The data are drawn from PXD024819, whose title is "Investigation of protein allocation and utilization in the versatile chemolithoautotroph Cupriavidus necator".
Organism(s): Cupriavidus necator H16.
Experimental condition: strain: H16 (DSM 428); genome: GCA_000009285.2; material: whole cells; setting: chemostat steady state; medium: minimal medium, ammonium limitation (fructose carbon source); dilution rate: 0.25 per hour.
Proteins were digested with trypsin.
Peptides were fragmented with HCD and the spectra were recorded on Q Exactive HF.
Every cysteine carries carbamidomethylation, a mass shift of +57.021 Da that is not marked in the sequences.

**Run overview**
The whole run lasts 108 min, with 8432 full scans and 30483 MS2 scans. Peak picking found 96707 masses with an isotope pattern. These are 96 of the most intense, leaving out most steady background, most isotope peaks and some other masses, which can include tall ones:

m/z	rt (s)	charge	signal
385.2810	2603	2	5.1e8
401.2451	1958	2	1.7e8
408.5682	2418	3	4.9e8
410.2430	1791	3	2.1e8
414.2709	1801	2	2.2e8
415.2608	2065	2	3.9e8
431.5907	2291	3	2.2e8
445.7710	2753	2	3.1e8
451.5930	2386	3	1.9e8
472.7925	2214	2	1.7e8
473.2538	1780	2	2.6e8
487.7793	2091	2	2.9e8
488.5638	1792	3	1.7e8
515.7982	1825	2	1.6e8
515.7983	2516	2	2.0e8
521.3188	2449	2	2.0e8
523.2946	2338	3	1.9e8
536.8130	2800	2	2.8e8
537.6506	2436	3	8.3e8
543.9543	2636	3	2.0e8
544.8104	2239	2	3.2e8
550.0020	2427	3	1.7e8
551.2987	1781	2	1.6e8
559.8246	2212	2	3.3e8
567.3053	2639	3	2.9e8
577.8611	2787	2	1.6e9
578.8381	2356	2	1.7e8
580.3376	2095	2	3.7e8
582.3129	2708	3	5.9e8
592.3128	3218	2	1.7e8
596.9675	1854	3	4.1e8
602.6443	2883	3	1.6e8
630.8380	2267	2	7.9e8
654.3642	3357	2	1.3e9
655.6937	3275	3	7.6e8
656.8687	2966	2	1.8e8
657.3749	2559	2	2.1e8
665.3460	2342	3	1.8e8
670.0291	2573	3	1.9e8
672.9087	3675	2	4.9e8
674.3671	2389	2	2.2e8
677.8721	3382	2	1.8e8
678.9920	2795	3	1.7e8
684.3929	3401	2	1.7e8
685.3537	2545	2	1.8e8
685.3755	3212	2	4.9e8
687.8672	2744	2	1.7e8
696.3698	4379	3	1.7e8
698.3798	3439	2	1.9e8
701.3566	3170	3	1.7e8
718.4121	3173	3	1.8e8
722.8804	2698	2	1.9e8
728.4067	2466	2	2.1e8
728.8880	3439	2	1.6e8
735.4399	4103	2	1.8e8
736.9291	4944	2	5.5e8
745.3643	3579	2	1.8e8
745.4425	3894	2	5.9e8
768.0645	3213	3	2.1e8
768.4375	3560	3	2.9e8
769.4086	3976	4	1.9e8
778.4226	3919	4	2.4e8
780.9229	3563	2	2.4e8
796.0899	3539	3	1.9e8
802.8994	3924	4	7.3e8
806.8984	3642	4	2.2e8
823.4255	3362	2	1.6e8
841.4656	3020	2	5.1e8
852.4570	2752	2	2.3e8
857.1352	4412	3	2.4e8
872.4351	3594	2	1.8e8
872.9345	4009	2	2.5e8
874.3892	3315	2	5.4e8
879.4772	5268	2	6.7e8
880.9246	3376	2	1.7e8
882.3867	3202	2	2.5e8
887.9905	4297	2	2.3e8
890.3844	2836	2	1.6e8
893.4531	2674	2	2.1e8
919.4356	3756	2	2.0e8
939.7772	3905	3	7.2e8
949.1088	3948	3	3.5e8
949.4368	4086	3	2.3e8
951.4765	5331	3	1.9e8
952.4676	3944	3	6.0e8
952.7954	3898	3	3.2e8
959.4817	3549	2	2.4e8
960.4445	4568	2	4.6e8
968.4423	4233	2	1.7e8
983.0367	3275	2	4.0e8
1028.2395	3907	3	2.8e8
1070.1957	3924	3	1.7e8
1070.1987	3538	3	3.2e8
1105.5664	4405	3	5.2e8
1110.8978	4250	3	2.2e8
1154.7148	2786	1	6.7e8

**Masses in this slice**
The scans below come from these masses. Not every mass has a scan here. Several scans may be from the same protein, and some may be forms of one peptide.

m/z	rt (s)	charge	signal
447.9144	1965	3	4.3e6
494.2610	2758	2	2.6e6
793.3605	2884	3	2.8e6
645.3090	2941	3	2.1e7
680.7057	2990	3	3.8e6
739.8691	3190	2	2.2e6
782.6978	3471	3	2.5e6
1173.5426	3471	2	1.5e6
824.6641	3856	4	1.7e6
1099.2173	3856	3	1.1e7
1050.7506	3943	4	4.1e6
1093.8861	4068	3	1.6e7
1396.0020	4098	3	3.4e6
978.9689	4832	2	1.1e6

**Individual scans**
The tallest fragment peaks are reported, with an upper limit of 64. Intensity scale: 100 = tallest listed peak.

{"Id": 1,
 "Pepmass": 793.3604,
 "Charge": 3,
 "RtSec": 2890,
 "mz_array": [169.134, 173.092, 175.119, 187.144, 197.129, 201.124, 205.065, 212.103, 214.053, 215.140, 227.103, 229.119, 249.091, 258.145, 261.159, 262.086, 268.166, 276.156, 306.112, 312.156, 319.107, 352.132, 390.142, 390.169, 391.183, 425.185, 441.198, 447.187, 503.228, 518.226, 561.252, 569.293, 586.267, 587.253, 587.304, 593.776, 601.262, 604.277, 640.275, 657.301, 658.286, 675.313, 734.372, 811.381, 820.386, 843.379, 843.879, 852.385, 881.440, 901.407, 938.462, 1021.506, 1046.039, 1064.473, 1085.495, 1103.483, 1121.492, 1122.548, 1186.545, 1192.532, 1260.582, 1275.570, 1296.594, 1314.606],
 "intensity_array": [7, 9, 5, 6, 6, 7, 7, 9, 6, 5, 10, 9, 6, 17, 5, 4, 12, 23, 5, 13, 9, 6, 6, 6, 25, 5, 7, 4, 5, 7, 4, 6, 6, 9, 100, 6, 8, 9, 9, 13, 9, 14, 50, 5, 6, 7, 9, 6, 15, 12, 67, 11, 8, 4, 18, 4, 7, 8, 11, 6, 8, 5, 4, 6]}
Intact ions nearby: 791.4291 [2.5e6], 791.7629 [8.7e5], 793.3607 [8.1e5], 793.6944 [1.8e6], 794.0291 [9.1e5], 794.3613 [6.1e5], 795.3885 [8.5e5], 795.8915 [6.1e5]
Ion assignments: 276.156: y2 | 391.183: y3 | 587.304: y5 | 734.372: y6 | 881.440: y7 | 938.462: y8 | 1085.495: y9 | 1186.545: y10 | 593.776: y10 2+ | 1314.606: y12 | 852.385: y15 2+ | 173.092: b2 | 604.277: b6 | 675.313: b7 | 901.407: b9 | 1064.473: b10 | 1121.492: b11 | 1192.532: b12 | 258.145: y2-H2O | 569.293: y5-H2O | 1021.506: y9-CH4SO | 1122.548: y10-CH4SO | 1296.594: y12-H2O | 820.386: y15-CH4SO 2+ | 843.379: y15-H2O 2+ | 843.879: y15-NH3 2+ | 268.166: b3-H2O | 586.267: b6-H2O | 587.253: b6-NH3 | 657.301: b7-H2O | 658.286: b7-NH3 | 1275.570: b13-H2O | 169.134: internal PV-CO | 187.144: internal TI-CO | 197.129: internal PV | 205.065: internal M[Oxidation]G | 215.140: internal TI | 227.103: internal PE | 249.091: internal TM[Oxidation] | 262.086: internal NM[Oxidation] | 306.112: internal TM[Oxidation]G | 312.156: internal PVD | 319.107: internal GNM[Oxidation] | 352.132: internal M[Oxidation]GF | 390.142: internal GNM[Oxidation]A | 390.169: internal PEY | 441.198: internal PVDE | 447.187: internal PEYG | 518.226: internal PEYGA
First choice: ATIGNM[Oxidation]APEYGATM[Oxidation]GFFPVDEK [very strong, 99%]

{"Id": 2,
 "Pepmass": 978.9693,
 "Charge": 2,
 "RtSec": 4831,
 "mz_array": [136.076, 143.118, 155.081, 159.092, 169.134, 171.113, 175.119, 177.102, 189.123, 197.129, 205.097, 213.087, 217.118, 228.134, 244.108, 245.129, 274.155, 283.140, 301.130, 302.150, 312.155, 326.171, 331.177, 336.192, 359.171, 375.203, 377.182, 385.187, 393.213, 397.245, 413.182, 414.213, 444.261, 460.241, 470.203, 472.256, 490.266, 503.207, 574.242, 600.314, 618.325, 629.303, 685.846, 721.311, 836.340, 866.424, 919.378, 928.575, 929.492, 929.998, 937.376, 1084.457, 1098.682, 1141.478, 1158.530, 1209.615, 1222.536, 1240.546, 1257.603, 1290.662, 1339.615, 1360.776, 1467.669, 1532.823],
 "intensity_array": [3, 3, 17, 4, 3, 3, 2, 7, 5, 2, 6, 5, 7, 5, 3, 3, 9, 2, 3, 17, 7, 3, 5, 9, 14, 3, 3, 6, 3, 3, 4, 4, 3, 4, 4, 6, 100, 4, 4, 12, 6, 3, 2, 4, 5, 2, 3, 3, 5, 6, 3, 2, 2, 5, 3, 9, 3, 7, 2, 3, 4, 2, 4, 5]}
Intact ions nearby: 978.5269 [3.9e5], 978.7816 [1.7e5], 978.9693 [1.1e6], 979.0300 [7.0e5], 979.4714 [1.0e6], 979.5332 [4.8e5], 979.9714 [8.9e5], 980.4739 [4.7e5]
Ion assignments: 189.123: y2 | 336.192: y3 | 393.213: y4 | 490.266: y5 | 618.325: y6 | 244.108: b2 | 503.207: b4 | 574.242: b5 | 721.311: b6 | 836.340: b7 | 1084.457: b9 | 1141.478: b10 | 1240.546: b11 | 1339.615: b12 | 1467.669: b13 | 171.113: y2-H2O | 375.203: y4-H2O | 919.378: b8-H2O | 1222.536: b11-H2O | 155.081: internal PG | 177.102: internal FG-CO | 205.097: internal FG | 228.134: internal VQ | 283.140: internal QPG | 302.150: internal PGF | 359.171: internal PGFG | 159.092: W immonium
First choice: WGMQAFDTFGVVQPGFGI [very strong, 99%]

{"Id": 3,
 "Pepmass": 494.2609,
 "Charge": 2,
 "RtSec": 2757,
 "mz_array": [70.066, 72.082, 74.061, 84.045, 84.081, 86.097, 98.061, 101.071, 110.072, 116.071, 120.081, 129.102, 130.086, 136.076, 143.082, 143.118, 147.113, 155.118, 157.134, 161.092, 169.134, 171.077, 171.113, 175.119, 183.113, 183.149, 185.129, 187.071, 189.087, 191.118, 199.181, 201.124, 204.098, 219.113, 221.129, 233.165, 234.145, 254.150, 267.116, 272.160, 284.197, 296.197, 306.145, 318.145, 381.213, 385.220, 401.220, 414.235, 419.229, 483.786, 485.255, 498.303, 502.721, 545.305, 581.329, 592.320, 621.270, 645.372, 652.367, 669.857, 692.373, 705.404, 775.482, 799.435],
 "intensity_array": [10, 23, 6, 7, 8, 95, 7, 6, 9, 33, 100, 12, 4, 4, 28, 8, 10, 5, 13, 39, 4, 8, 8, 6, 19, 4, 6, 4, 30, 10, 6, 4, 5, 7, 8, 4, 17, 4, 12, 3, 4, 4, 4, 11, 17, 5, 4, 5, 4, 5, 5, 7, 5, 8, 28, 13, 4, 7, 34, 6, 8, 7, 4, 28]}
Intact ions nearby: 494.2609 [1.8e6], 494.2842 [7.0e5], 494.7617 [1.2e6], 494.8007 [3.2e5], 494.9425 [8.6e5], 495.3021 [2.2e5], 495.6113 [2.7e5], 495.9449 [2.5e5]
Ion assignments: 147.113: y1 | 234.145: y2 | 381.213: y3 | 581.329: y5 | 652.367: y6 | 799.435: y7 | 189.087: b2 | 129.102: y1-H2O | 130.086: y1-NH3 | 171.077: b2-H2O | 318.145: b3-H2O | 161.092: a2 | 485.255: precursor-H2O 2+ | 183.113: internal SL-H2O | 191.118: internal FA-CO | 201.124: internal SL | 219.113: internal FA | 254.150: internal ASL-H2O | 272.160: internal ASL | 306.145: internal FAS | 419.229: internal FASL | 74.061: T immonium | 84.081: K-NH3 immonium | 86.097: L/I immonium | 120.081: F immonium
First choice: STFASLFSK [very strong, 99%]

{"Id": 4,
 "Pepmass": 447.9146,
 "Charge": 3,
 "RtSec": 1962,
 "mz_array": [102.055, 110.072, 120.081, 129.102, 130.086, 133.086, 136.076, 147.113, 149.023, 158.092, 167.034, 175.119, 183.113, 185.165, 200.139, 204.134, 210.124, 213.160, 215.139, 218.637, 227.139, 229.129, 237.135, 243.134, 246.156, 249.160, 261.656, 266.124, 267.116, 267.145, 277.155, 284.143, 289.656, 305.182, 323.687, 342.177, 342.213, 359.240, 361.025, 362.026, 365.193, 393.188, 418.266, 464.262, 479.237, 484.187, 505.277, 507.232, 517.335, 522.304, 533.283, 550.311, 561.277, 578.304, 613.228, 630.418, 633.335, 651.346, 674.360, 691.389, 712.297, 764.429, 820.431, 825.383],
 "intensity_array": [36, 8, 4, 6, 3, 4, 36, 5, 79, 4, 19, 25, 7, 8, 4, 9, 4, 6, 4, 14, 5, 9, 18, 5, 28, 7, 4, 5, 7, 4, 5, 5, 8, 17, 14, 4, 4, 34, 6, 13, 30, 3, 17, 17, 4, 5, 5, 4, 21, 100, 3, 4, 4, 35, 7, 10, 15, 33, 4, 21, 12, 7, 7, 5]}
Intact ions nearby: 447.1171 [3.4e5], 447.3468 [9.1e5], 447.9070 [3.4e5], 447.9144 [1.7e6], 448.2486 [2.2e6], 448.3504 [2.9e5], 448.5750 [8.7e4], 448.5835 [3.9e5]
Ion assignments: 175.119: y1 | 246.156: y2 | 359.240: y3 | 522.304: y4 | 261.656: y4 2+ | 651.346: y5 | 764.429: y6 | 237.135: b2 | 365.193: b3 | 464.262: b4 | 578.304: b5 | 289.656: b5 2+ | 691.389: b6 | 820.431: b7 | 158.092: y1-NH3 | 229.129: y2-NH3 | 342.213: y3-NH3 | 505.277: y4-NH3 | 633.335: y5-H2O | 561.277: b5-NH3 | 674.360: b6-NH3 | 550.311: a5 | 215.139: internal LE-CO | 243.134: internal LE | 249.160: internal YL-CO | 266.124: internal HQ | 277.155: internal YL | 342.177: internal QVN | 479.237: internal HQVN | 102.055: E immonium | 110.072: H immonium | 136.076: Y immonium
First choice: VHQVNLEYLAR [very strong, 99%]

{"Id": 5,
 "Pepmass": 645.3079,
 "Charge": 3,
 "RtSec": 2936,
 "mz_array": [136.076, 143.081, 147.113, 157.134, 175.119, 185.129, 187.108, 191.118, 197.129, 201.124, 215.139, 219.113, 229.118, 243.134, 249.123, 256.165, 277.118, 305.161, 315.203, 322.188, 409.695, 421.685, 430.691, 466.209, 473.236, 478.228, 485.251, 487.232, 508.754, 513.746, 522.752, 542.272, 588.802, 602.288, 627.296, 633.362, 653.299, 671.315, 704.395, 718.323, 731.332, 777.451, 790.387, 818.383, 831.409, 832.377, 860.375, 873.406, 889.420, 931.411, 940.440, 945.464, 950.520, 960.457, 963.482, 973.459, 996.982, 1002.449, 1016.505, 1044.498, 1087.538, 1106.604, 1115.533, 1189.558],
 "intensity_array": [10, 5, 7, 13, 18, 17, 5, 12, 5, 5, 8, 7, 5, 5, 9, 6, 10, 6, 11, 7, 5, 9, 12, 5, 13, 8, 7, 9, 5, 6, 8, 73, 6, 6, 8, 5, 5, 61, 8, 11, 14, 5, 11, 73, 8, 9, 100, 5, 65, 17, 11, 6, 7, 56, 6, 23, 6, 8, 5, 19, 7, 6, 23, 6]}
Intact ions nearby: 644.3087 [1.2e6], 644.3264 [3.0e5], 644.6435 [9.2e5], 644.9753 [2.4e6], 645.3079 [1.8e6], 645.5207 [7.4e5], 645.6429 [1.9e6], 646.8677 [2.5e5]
Ion assignments: 175.119: y1 | 322.188: y2 | 485.251: y3 | 542.272: y4 | 671.315: y5 | 818.383: y6 | 409.695: y6 2+ | 889.420: y7 | 960.457: y8 | 602.288: b6 | 731.332: b7 | 860.375: b8 | 430.691: b8 2+ | 973.459: b9 | 487.232: b9 2+ | 1044.498: b10 | 522.752: b10 2+ | 1115.533: b11 | 305.161: y2-NH3 | 653.299: y5-H2O | 421.685: b8-H2O 2+ | 478.228: b9-H2O 2+ | 513.746: b10-H2O 2+ | 832.377: a8 | 945.464: a9 | 1016.505: a10 | 1087.538: a11 | 143.081: internal AA | 157.134: internal IA-CO | 185.129: internal IA | 191.118: internal AF-CO | 215.139: internal EI-CO | 219.113: internal AF | 243.134: internal EI | 249.123: internal FE-CO | 256.165: internal IAA | 277.118: internal FE | 136.076: Y immonium
First choice: GTGRTEEEIAAFEGYFR as its M+1 isotope [very strong, 99%]

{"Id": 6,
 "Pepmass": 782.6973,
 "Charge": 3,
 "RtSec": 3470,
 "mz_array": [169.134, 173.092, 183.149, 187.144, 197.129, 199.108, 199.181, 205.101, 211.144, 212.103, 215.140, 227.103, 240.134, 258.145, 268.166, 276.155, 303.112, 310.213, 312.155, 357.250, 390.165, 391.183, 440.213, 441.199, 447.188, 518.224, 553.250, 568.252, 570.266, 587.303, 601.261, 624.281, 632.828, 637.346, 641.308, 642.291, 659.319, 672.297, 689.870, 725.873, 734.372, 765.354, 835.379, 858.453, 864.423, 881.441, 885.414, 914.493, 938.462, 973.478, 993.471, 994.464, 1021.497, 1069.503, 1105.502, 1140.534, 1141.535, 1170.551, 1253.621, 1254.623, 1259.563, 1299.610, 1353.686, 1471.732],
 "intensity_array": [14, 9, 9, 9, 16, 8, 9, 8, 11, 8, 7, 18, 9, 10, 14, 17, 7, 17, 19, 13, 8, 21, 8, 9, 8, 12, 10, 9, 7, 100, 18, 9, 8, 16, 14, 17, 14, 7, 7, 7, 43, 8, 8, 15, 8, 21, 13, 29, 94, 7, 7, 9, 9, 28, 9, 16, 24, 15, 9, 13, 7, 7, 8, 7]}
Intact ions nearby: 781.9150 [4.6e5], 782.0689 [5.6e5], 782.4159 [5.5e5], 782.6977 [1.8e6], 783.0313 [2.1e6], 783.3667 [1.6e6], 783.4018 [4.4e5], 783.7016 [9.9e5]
Compared with scan 1, this peptide measures about 31.99 Da lighter. Recurring here: scan 1's b2, y2, y3, y5, y6, y7 and y8.
Ion assignments: 276.155: y2 | 391.183: y3 | 587.303: y5 | 734.372: y6 | 881.441: y7 | 938.462: y8 | 1069.503: y9 | 1170.551: y10 | 173.092: b2 | 659.319: b7 | 885.414: b9 | 1105.502: b11 | 258.145: y2-H2O | 864.423: y7-NH3 | 835.379: y15-H2O 2+ | 268.166: b3-H2O | 440.213: b5-NH3 | 570.266: b6-H2O | 641.308: b7-H2O | 642.291: b7-NH3 | 1259.563: b13-H2O | 169.134: internal PV-CO | 187.144: internal TI-CO | 197.129: internal PV | 199.108: internal PE-CO | 215.140: internal TI | 227.103: internal PE | 303.112: internal GNM | 312.155: internal PVD | 390.165: internal PEY | 441.199: internal PVDE | 447.188: internal PEYG | 518.224: internal PEYGA
First choice: ATIGNMAPEYGATMGFFPVDEK [very strong, 99%]

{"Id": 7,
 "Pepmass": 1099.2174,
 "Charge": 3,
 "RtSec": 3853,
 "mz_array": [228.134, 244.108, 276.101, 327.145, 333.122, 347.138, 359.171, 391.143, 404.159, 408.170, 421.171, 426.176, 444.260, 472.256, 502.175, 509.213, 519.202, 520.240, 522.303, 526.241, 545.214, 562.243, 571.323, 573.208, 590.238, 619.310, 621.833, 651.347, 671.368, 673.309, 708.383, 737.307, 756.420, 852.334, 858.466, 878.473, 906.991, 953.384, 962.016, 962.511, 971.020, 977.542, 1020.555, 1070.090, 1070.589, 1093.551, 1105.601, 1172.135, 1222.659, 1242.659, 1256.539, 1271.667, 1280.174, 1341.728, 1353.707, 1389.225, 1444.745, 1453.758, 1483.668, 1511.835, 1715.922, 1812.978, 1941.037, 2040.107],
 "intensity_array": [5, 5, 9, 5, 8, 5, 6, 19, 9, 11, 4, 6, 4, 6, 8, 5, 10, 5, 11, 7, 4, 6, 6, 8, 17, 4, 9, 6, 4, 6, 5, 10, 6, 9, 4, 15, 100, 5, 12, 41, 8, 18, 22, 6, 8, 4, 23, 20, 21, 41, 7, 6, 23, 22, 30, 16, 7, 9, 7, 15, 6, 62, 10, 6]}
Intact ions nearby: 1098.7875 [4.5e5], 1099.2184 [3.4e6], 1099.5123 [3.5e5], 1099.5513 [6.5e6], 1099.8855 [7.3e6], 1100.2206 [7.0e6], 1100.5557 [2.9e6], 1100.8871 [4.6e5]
Ion assignments: 522.303: y4 | 651.347: y5 | 878.473: y7 | 977.542: y8 | 1105.601: y9 | 1242.659: y10 | 621.833: y10 2+ | 1341.728: y11 | 671.368: y11 2+ | 1511.835: y13 | 756.420: y13 2+ | 1715.922: y15 | 858.466: y15 2+ | 1812.978: y16 | 906.991: y16 2+ | 1941.037: y17 | 971.020: y17 2+ | 2040.107: y18 | 1020.555: y18 2+ | 1070.090: y19 2+ | 1172.135: y21 2+ | 1222.659: y22 2+ | 1280.174: y23 2+ | 1353.707: y24 2+ | 1389.225: y25 2+ | 244.108: b2 | 391.143: b3 | 519.202: b4 | 590.238: b5 | 737.307: b6 | 852.334: b7 | 953.384: b8 | 1256.539: b11 | 1483.668: b13 | 962.016: y17-H2O 2+ | 962.511: y17-NH3 2+ | 1271.667: y23-NH3 2+ | 1444.745: y26-NH3 2+ | 327.145: b3-CH4SO | 502.175: b4-NH3 | 526.241: b5-CH4SO | 573.208: b5-NH3 | 673.309: b6-CH4SO | 562.243: a5 | 1093.551: precursor-NH3 3+ | 228.134: internal VQ | 276.101: internal M[Oxidation]Q | 333.122: internal GM[Oxidation]Q | 347.138: internal M[Oxidation]QA | 359.171: internal PGFG | 404.159: internal GM[Oxidation]QA | 421.171: internal DTFG | 472.256: internal PGFGI | 520.240: internal NLEY | 571.323: internal PGFGIV | 1070.589: y19 2+ isotope
First choice: WGM[Oxidation]QAFDTFGVVQPGFGIVHQVNLEYLAR [very strong, 99%]

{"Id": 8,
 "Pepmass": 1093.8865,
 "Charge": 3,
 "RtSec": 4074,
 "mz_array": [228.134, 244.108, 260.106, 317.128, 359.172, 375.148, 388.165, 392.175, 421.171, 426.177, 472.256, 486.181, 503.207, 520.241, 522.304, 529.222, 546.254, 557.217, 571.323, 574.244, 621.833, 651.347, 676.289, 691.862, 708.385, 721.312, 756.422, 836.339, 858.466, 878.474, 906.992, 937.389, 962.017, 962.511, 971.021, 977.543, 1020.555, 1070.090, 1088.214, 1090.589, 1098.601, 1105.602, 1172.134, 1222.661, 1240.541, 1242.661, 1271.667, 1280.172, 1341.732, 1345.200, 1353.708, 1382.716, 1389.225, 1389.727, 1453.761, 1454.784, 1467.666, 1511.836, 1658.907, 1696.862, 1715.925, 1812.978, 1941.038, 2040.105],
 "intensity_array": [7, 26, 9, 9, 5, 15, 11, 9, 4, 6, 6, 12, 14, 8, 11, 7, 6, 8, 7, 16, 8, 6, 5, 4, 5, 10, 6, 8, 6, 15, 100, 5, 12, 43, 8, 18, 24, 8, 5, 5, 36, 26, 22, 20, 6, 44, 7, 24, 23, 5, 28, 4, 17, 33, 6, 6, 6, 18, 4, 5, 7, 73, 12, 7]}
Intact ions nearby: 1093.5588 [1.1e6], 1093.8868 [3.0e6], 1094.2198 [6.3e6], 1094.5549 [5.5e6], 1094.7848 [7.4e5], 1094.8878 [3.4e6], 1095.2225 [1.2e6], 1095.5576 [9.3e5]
Compared with scan 7, the neutral mass is about 15.99 Da lighter. Shared peaks include that scan's y18, y18 2+, y19 2+, y21 2+, y22 2+, y23 2+, y24 2+ and y25 2+. Moved by the same mass: that scan's b3 to 375.148, b4 to 503.207, b5 to 574.244, b6 to 721.312, b7 to 836.339.
Ion assignments: 522.304: y4 | 651.347: y5 | 878.474: y7 | 977.543: y8 | 1105.602: y9 | 1242.661: y10 | 621.833: y10 2+ | 1341.732: y11 | 1511.836: y13 | 756.422: y13 2+ | 1658.907: y14 | 1715.925: y15 | 858.466: y15 2+ | 1812.978: y16 | 906.992: y16 2+ | 1941.038: y17 | 971.021: y17 2+ | 2040.105: y18 | 1020.555: y18 2+ | 1070.090: y19 2+ | 1098.601: y20 2+ | 1172.134: y21 2+ | 1222.661: y22 2+ | 1280.172: y23 2+ | 1353.708: y24 2+ | 1389.225: y25 2+ | 244.108: b2 | 375.148: b3 | 503.207: b4 | 574.244: b5 | 721.312: b6 | 836.339: b7 | 937.389: b8 | 1240.541: b11 | 1467.666: b13 | 962.017: y17-H2O 2+ | 962.511: y17-NH3 2+ | 1271.667: y23-NH3 2+ | 1345.200: y24-NH3 2+ | 486.181: b4-NH3 | 557.217: b5-NH3 | 546.254: a5 | 1088.214: precursor-NH3 3+ | 228.134: internal VQ | 260.106: internal MQ | 317.128: internal GMQ | 359.172: internal PGFG | 388.165: internal GMQA | 421.171: internal DTFG | 472.256: internal PGFGI | 520.241: internal NLEY | 571.323: internal PGFGIV | 1389.727: y25 2+ isotope
First choice: WGMQAFDTFGVVQPGFGIVHQVNLEYLAR [very strong, 99%]

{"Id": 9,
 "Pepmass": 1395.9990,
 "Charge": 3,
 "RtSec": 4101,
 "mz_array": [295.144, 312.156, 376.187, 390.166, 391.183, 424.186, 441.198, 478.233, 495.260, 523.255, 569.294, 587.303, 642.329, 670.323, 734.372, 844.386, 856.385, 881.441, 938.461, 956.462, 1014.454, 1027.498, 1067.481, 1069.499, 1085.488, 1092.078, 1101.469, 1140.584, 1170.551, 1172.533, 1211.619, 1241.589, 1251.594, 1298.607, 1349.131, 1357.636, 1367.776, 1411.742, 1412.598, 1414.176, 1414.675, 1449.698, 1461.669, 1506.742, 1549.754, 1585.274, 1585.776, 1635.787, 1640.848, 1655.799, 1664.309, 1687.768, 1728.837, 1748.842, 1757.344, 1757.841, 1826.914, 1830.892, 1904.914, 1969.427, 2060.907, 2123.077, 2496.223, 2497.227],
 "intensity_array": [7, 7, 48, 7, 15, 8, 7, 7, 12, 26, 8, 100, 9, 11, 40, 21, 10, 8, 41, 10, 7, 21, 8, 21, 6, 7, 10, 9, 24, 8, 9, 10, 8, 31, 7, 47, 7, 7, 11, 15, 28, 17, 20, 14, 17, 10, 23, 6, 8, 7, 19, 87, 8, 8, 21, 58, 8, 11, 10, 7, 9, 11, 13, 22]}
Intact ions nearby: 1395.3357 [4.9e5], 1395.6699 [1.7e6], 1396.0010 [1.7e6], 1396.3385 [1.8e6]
Ion assignments: 391.183: y3 | 587.303: y5 | 734.372: y6 | 881.441: y7 | 938.461: y8 | 1069.499: y9 | 1170.551: y10 | 1241.589: y11 | 1298.607: y12 | 1461.669: y13 | 1687.768: y15 | 844.386: y15 2+ | 2060.907: y19 | 1251.594: y23 2+ | 1357.636: y25 2+ | 1414.176: y26 2+ | 1449.698: y27 2+ | 1549.754: y29 2+ | 1585.274: y30 2+ | 1635.787: y31 2+ | 1664.309: y32 2+ | 1728.837: y33 2+ | 1757.344: y34 2+ | 1830.892: y35 2+ | 376.187: b3 | 523.255: b4 | 670.323: b5 | 856.385: b7 | 1014.454: b9 | 1085.488: b10 | 1172.533: b11 | 2123.077: b20 | 2496.223: b24 | 569.294: y5-H2O | 1349.131: y25-NH3 2+ | 1655.799: y32-NH3 2+ | 1748.842: y34-NH3 2+ | 1067.481: b10-H2O | 495.260: a4 | 642.329: a5 | 295.144: internal FF | 312.156: internal PVD | 390.166: internal PEY | 424.186: internal EFF | 441.198: internal PVDE | 1414.675: y26 2+ isotope | 1585.776: y30 2+ isotope | 1757.841: y34 2+ isotope | 2497.227: b24 isotope
First choice: FVEFFGEGTASLALPDRATIGNMAPEYGATMGFFPVDEK as its M+3 isotope [very strong, 99%]

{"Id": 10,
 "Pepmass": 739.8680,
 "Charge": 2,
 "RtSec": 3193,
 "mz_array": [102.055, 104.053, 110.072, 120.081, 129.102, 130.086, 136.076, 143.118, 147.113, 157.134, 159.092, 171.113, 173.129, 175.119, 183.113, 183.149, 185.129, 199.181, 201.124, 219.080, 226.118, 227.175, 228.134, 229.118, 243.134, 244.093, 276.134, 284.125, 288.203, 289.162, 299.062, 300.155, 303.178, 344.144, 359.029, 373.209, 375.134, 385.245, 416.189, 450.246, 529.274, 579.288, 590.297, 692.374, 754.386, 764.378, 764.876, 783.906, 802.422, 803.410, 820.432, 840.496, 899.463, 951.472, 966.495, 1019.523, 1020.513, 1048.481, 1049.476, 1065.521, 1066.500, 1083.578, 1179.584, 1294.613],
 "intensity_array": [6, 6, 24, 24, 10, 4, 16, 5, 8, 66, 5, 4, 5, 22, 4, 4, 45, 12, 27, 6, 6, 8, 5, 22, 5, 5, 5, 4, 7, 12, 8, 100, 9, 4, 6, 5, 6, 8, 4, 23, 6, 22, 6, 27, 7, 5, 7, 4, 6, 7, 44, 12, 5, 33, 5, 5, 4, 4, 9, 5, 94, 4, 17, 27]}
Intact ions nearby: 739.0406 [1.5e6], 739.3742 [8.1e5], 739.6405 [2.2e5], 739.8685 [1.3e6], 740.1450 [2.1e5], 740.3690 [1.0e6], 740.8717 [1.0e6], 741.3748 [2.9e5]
Ion assignments: 175.119: y1 | 303.178: y2 | 450.246: y3 | 579.288: y4 | 692.374: y5 | 820.432: y6 | 951.472: y7 | 1066.500: y8 | 1179.584: y9 | 590.297: y9 2+ | 1294.613: y10 | 185.129: b2 | 300.155: b3 | 802.422: y6-H2O | 803.410: y6-NH3 | 1048.481: y8-H2O | 1049.476: y8-NH3 | 157.134: a2 | 201.124: internal LD-CO | 229.118: internal LD | 243.134: internal LE | 276.134: internal FQ | 344.144: internal DLN[Deamidated] | 375.134: internal N[Deamidated]MQ | 102.055: E immonium | 104.053: M immonium | 120.081: F immonium
First choice: ALDLN[Deamidated]MQLEFQR [very strong, 99%]

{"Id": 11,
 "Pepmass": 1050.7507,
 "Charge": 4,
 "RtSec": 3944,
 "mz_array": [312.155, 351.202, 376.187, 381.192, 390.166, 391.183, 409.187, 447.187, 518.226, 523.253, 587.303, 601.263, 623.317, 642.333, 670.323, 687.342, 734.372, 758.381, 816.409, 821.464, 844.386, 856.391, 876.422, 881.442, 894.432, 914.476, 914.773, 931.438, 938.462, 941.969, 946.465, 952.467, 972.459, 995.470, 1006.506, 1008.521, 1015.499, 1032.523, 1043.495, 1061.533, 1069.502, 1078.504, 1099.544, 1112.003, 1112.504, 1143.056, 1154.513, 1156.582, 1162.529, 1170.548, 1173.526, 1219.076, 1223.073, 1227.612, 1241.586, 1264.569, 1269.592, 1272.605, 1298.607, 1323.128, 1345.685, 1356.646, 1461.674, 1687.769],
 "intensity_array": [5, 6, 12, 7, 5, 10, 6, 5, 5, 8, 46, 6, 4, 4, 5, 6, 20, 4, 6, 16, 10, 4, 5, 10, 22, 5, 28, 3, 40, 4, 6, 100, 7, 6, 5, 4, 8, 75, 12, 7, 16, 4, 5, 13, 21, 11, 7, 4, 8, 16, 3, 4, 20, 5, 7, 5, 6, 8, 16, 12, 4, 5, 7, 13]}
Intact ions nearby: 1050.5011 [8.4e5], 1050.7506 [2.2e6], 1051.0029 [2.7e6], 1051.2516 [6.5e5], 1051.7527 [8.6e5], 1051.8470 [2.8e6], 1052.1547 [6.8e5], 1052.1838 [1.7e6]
Ion assignments: 391.183: y3 | 587.303: y5 | 734.372: y6 | 881.442: y7 | 938.462: y8 | 1069.502: y9 | 1170.548: y10 | 1241.586: y11 | 1298.607: y12 | 1461.674: y13 | 1687.769: y15 | 844.386: y15 2+ | 376.187: b3 | 523.253: b4 | 670.323: b5 | 856.391: b7 | 1356.646: b13 | 1154.513: b11-H2O | 946.465: b18-NH3 2+ | 642.333: a5 | 312.155: internal PVD | 390.166: internal PEY | 447.187: internal PEYG | 518.226: internal PEYGA
First choice: FVEFFGEGTASLALPDRATIGNM[Oxidation]APEYGATMGFFPVDEK as its M+1 isotope [strong, 90%]

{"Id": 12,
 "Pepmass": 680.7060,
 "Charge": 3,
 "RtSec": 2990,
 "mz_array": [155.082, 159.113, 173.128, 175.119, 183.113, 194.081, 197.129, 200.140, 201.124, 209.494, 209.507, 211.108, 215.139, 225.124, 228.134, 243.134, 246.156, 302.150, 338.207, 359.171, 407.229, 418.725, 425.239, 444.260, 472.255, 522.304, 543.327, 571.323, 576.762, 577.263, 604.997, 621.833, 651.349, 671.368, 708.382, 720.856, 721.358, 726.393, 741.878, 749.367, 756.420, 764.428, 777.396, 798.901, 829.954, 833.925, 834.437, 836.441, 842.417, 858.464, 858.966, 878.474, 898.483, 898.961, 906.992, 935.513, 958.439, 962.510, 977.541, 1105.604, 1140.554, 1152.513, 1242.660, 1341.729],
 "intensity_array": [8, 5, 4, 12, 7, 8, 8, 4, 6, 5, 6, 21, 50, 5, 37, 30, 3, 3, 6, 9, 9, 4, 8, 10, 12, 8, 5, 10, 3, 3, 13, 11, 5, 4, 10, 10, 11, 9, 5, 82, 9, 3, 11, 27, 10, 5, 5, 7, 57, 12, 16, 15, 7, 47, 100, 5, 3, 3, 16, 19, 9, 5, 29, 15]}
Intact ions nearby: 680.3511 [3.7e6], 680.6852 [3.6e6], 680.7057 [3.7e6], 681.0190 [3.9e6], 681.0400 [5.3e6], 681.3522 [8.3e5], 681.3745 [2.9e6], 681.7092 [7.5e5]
Compared with scan 4, this peptide measures about 698.37 Da heavier. Recurring here: scan 4's y1, y2, y4, y5 and y6. Shifted by that mass: scan 4's b2 to 935.513 (b9 here).
Ion assignments: 175.119: y1 | 246.156: y2 | 522.304: y4 | 651.349: y5 | 764.428: y6 | 878.474: y7 | 977.541: y8 | 1105.604: y9 | 1242.660: y10 | 621.833: y10 2+ | 1341.729: y11 | 671.368: y11 2+ | 756.420: y13 2+ | 829.954: y14 2+ | 858.464: y15 2+ | 906.992: y16 2+ | 604.997: y16 3+ | 228.134: b2 | 935.513: b9 | 898.483: y16-NH3 2+ | 962.510: y17-NH3 2+ | 211.108: b2-NH3 | 200.140: a2 | 302.150: internal PGF | 359.171: internal PGFG | 472.255: internal PGFGI | 571.323: internal PGFGIV | 858.966: y15 2+ isotope
First choice: VQPGFGIVHQVNLEYLAR [very strong, 99%]

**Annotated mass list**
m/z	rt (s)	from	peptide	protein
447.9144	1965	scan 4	VHQVNLEYLAR	acnA
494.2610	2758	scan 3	STFASLFSK	acnA
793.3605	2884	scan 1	ATIGNM[Oxidation]APEYGATM[Oxidation]GFFPVDEK	acnA
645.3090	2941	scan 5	GTGRTEEEIAAFEGYFR as its M+1 isotope	acnA
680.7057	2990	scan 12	VQPGFGIVHQVNLEYLAR	acnA
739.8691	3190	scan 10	ALDLN[Deamidated]MQLEFQR	acnA
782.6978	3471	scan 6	ATIGNMAPEYGATMGFFPVDEK	acnA
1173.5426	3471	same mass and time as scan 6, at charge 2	ATIGNMAPEYGATMGFFPVDEK	acnA
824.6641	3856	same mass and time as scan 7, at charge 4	WGM[Oxidation]QAFDTFGVVQPGFGIVHQVNLEYLAR	acnA
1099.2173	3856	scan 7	WGM[Oxidation]QAFDTFGVVQPGFGIVHQVNLEYLAR	acnA
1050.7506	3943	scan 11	FVEFFGEGTASLALPDRATIGNM[Oxidation]APEYGATMGFFPVDEK as its M+1 isotope	acnA
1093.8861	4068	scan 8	WGMQAFDTFGVVQPGFGIVHQVNLEYLAR	acnA
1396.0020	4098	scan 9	FVEFFGEGTASLALPDRATIGNMAPEYGATMGFFPVDEK as its M+3 isotope	acnA
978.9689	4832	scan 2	WGMQAFDTFGVVQPGFGI	acnA

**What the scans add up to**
- Scans 1, 2, 3, 4, 5, 6, 7, 8, 9, 10, 11 and 12: 9 peptides of Aconitate hydratase (acnA, Q0K8F1). These scans cover residues 142-153, 163-191, 281-319, 326-342 and 389-397 of its 901 residues.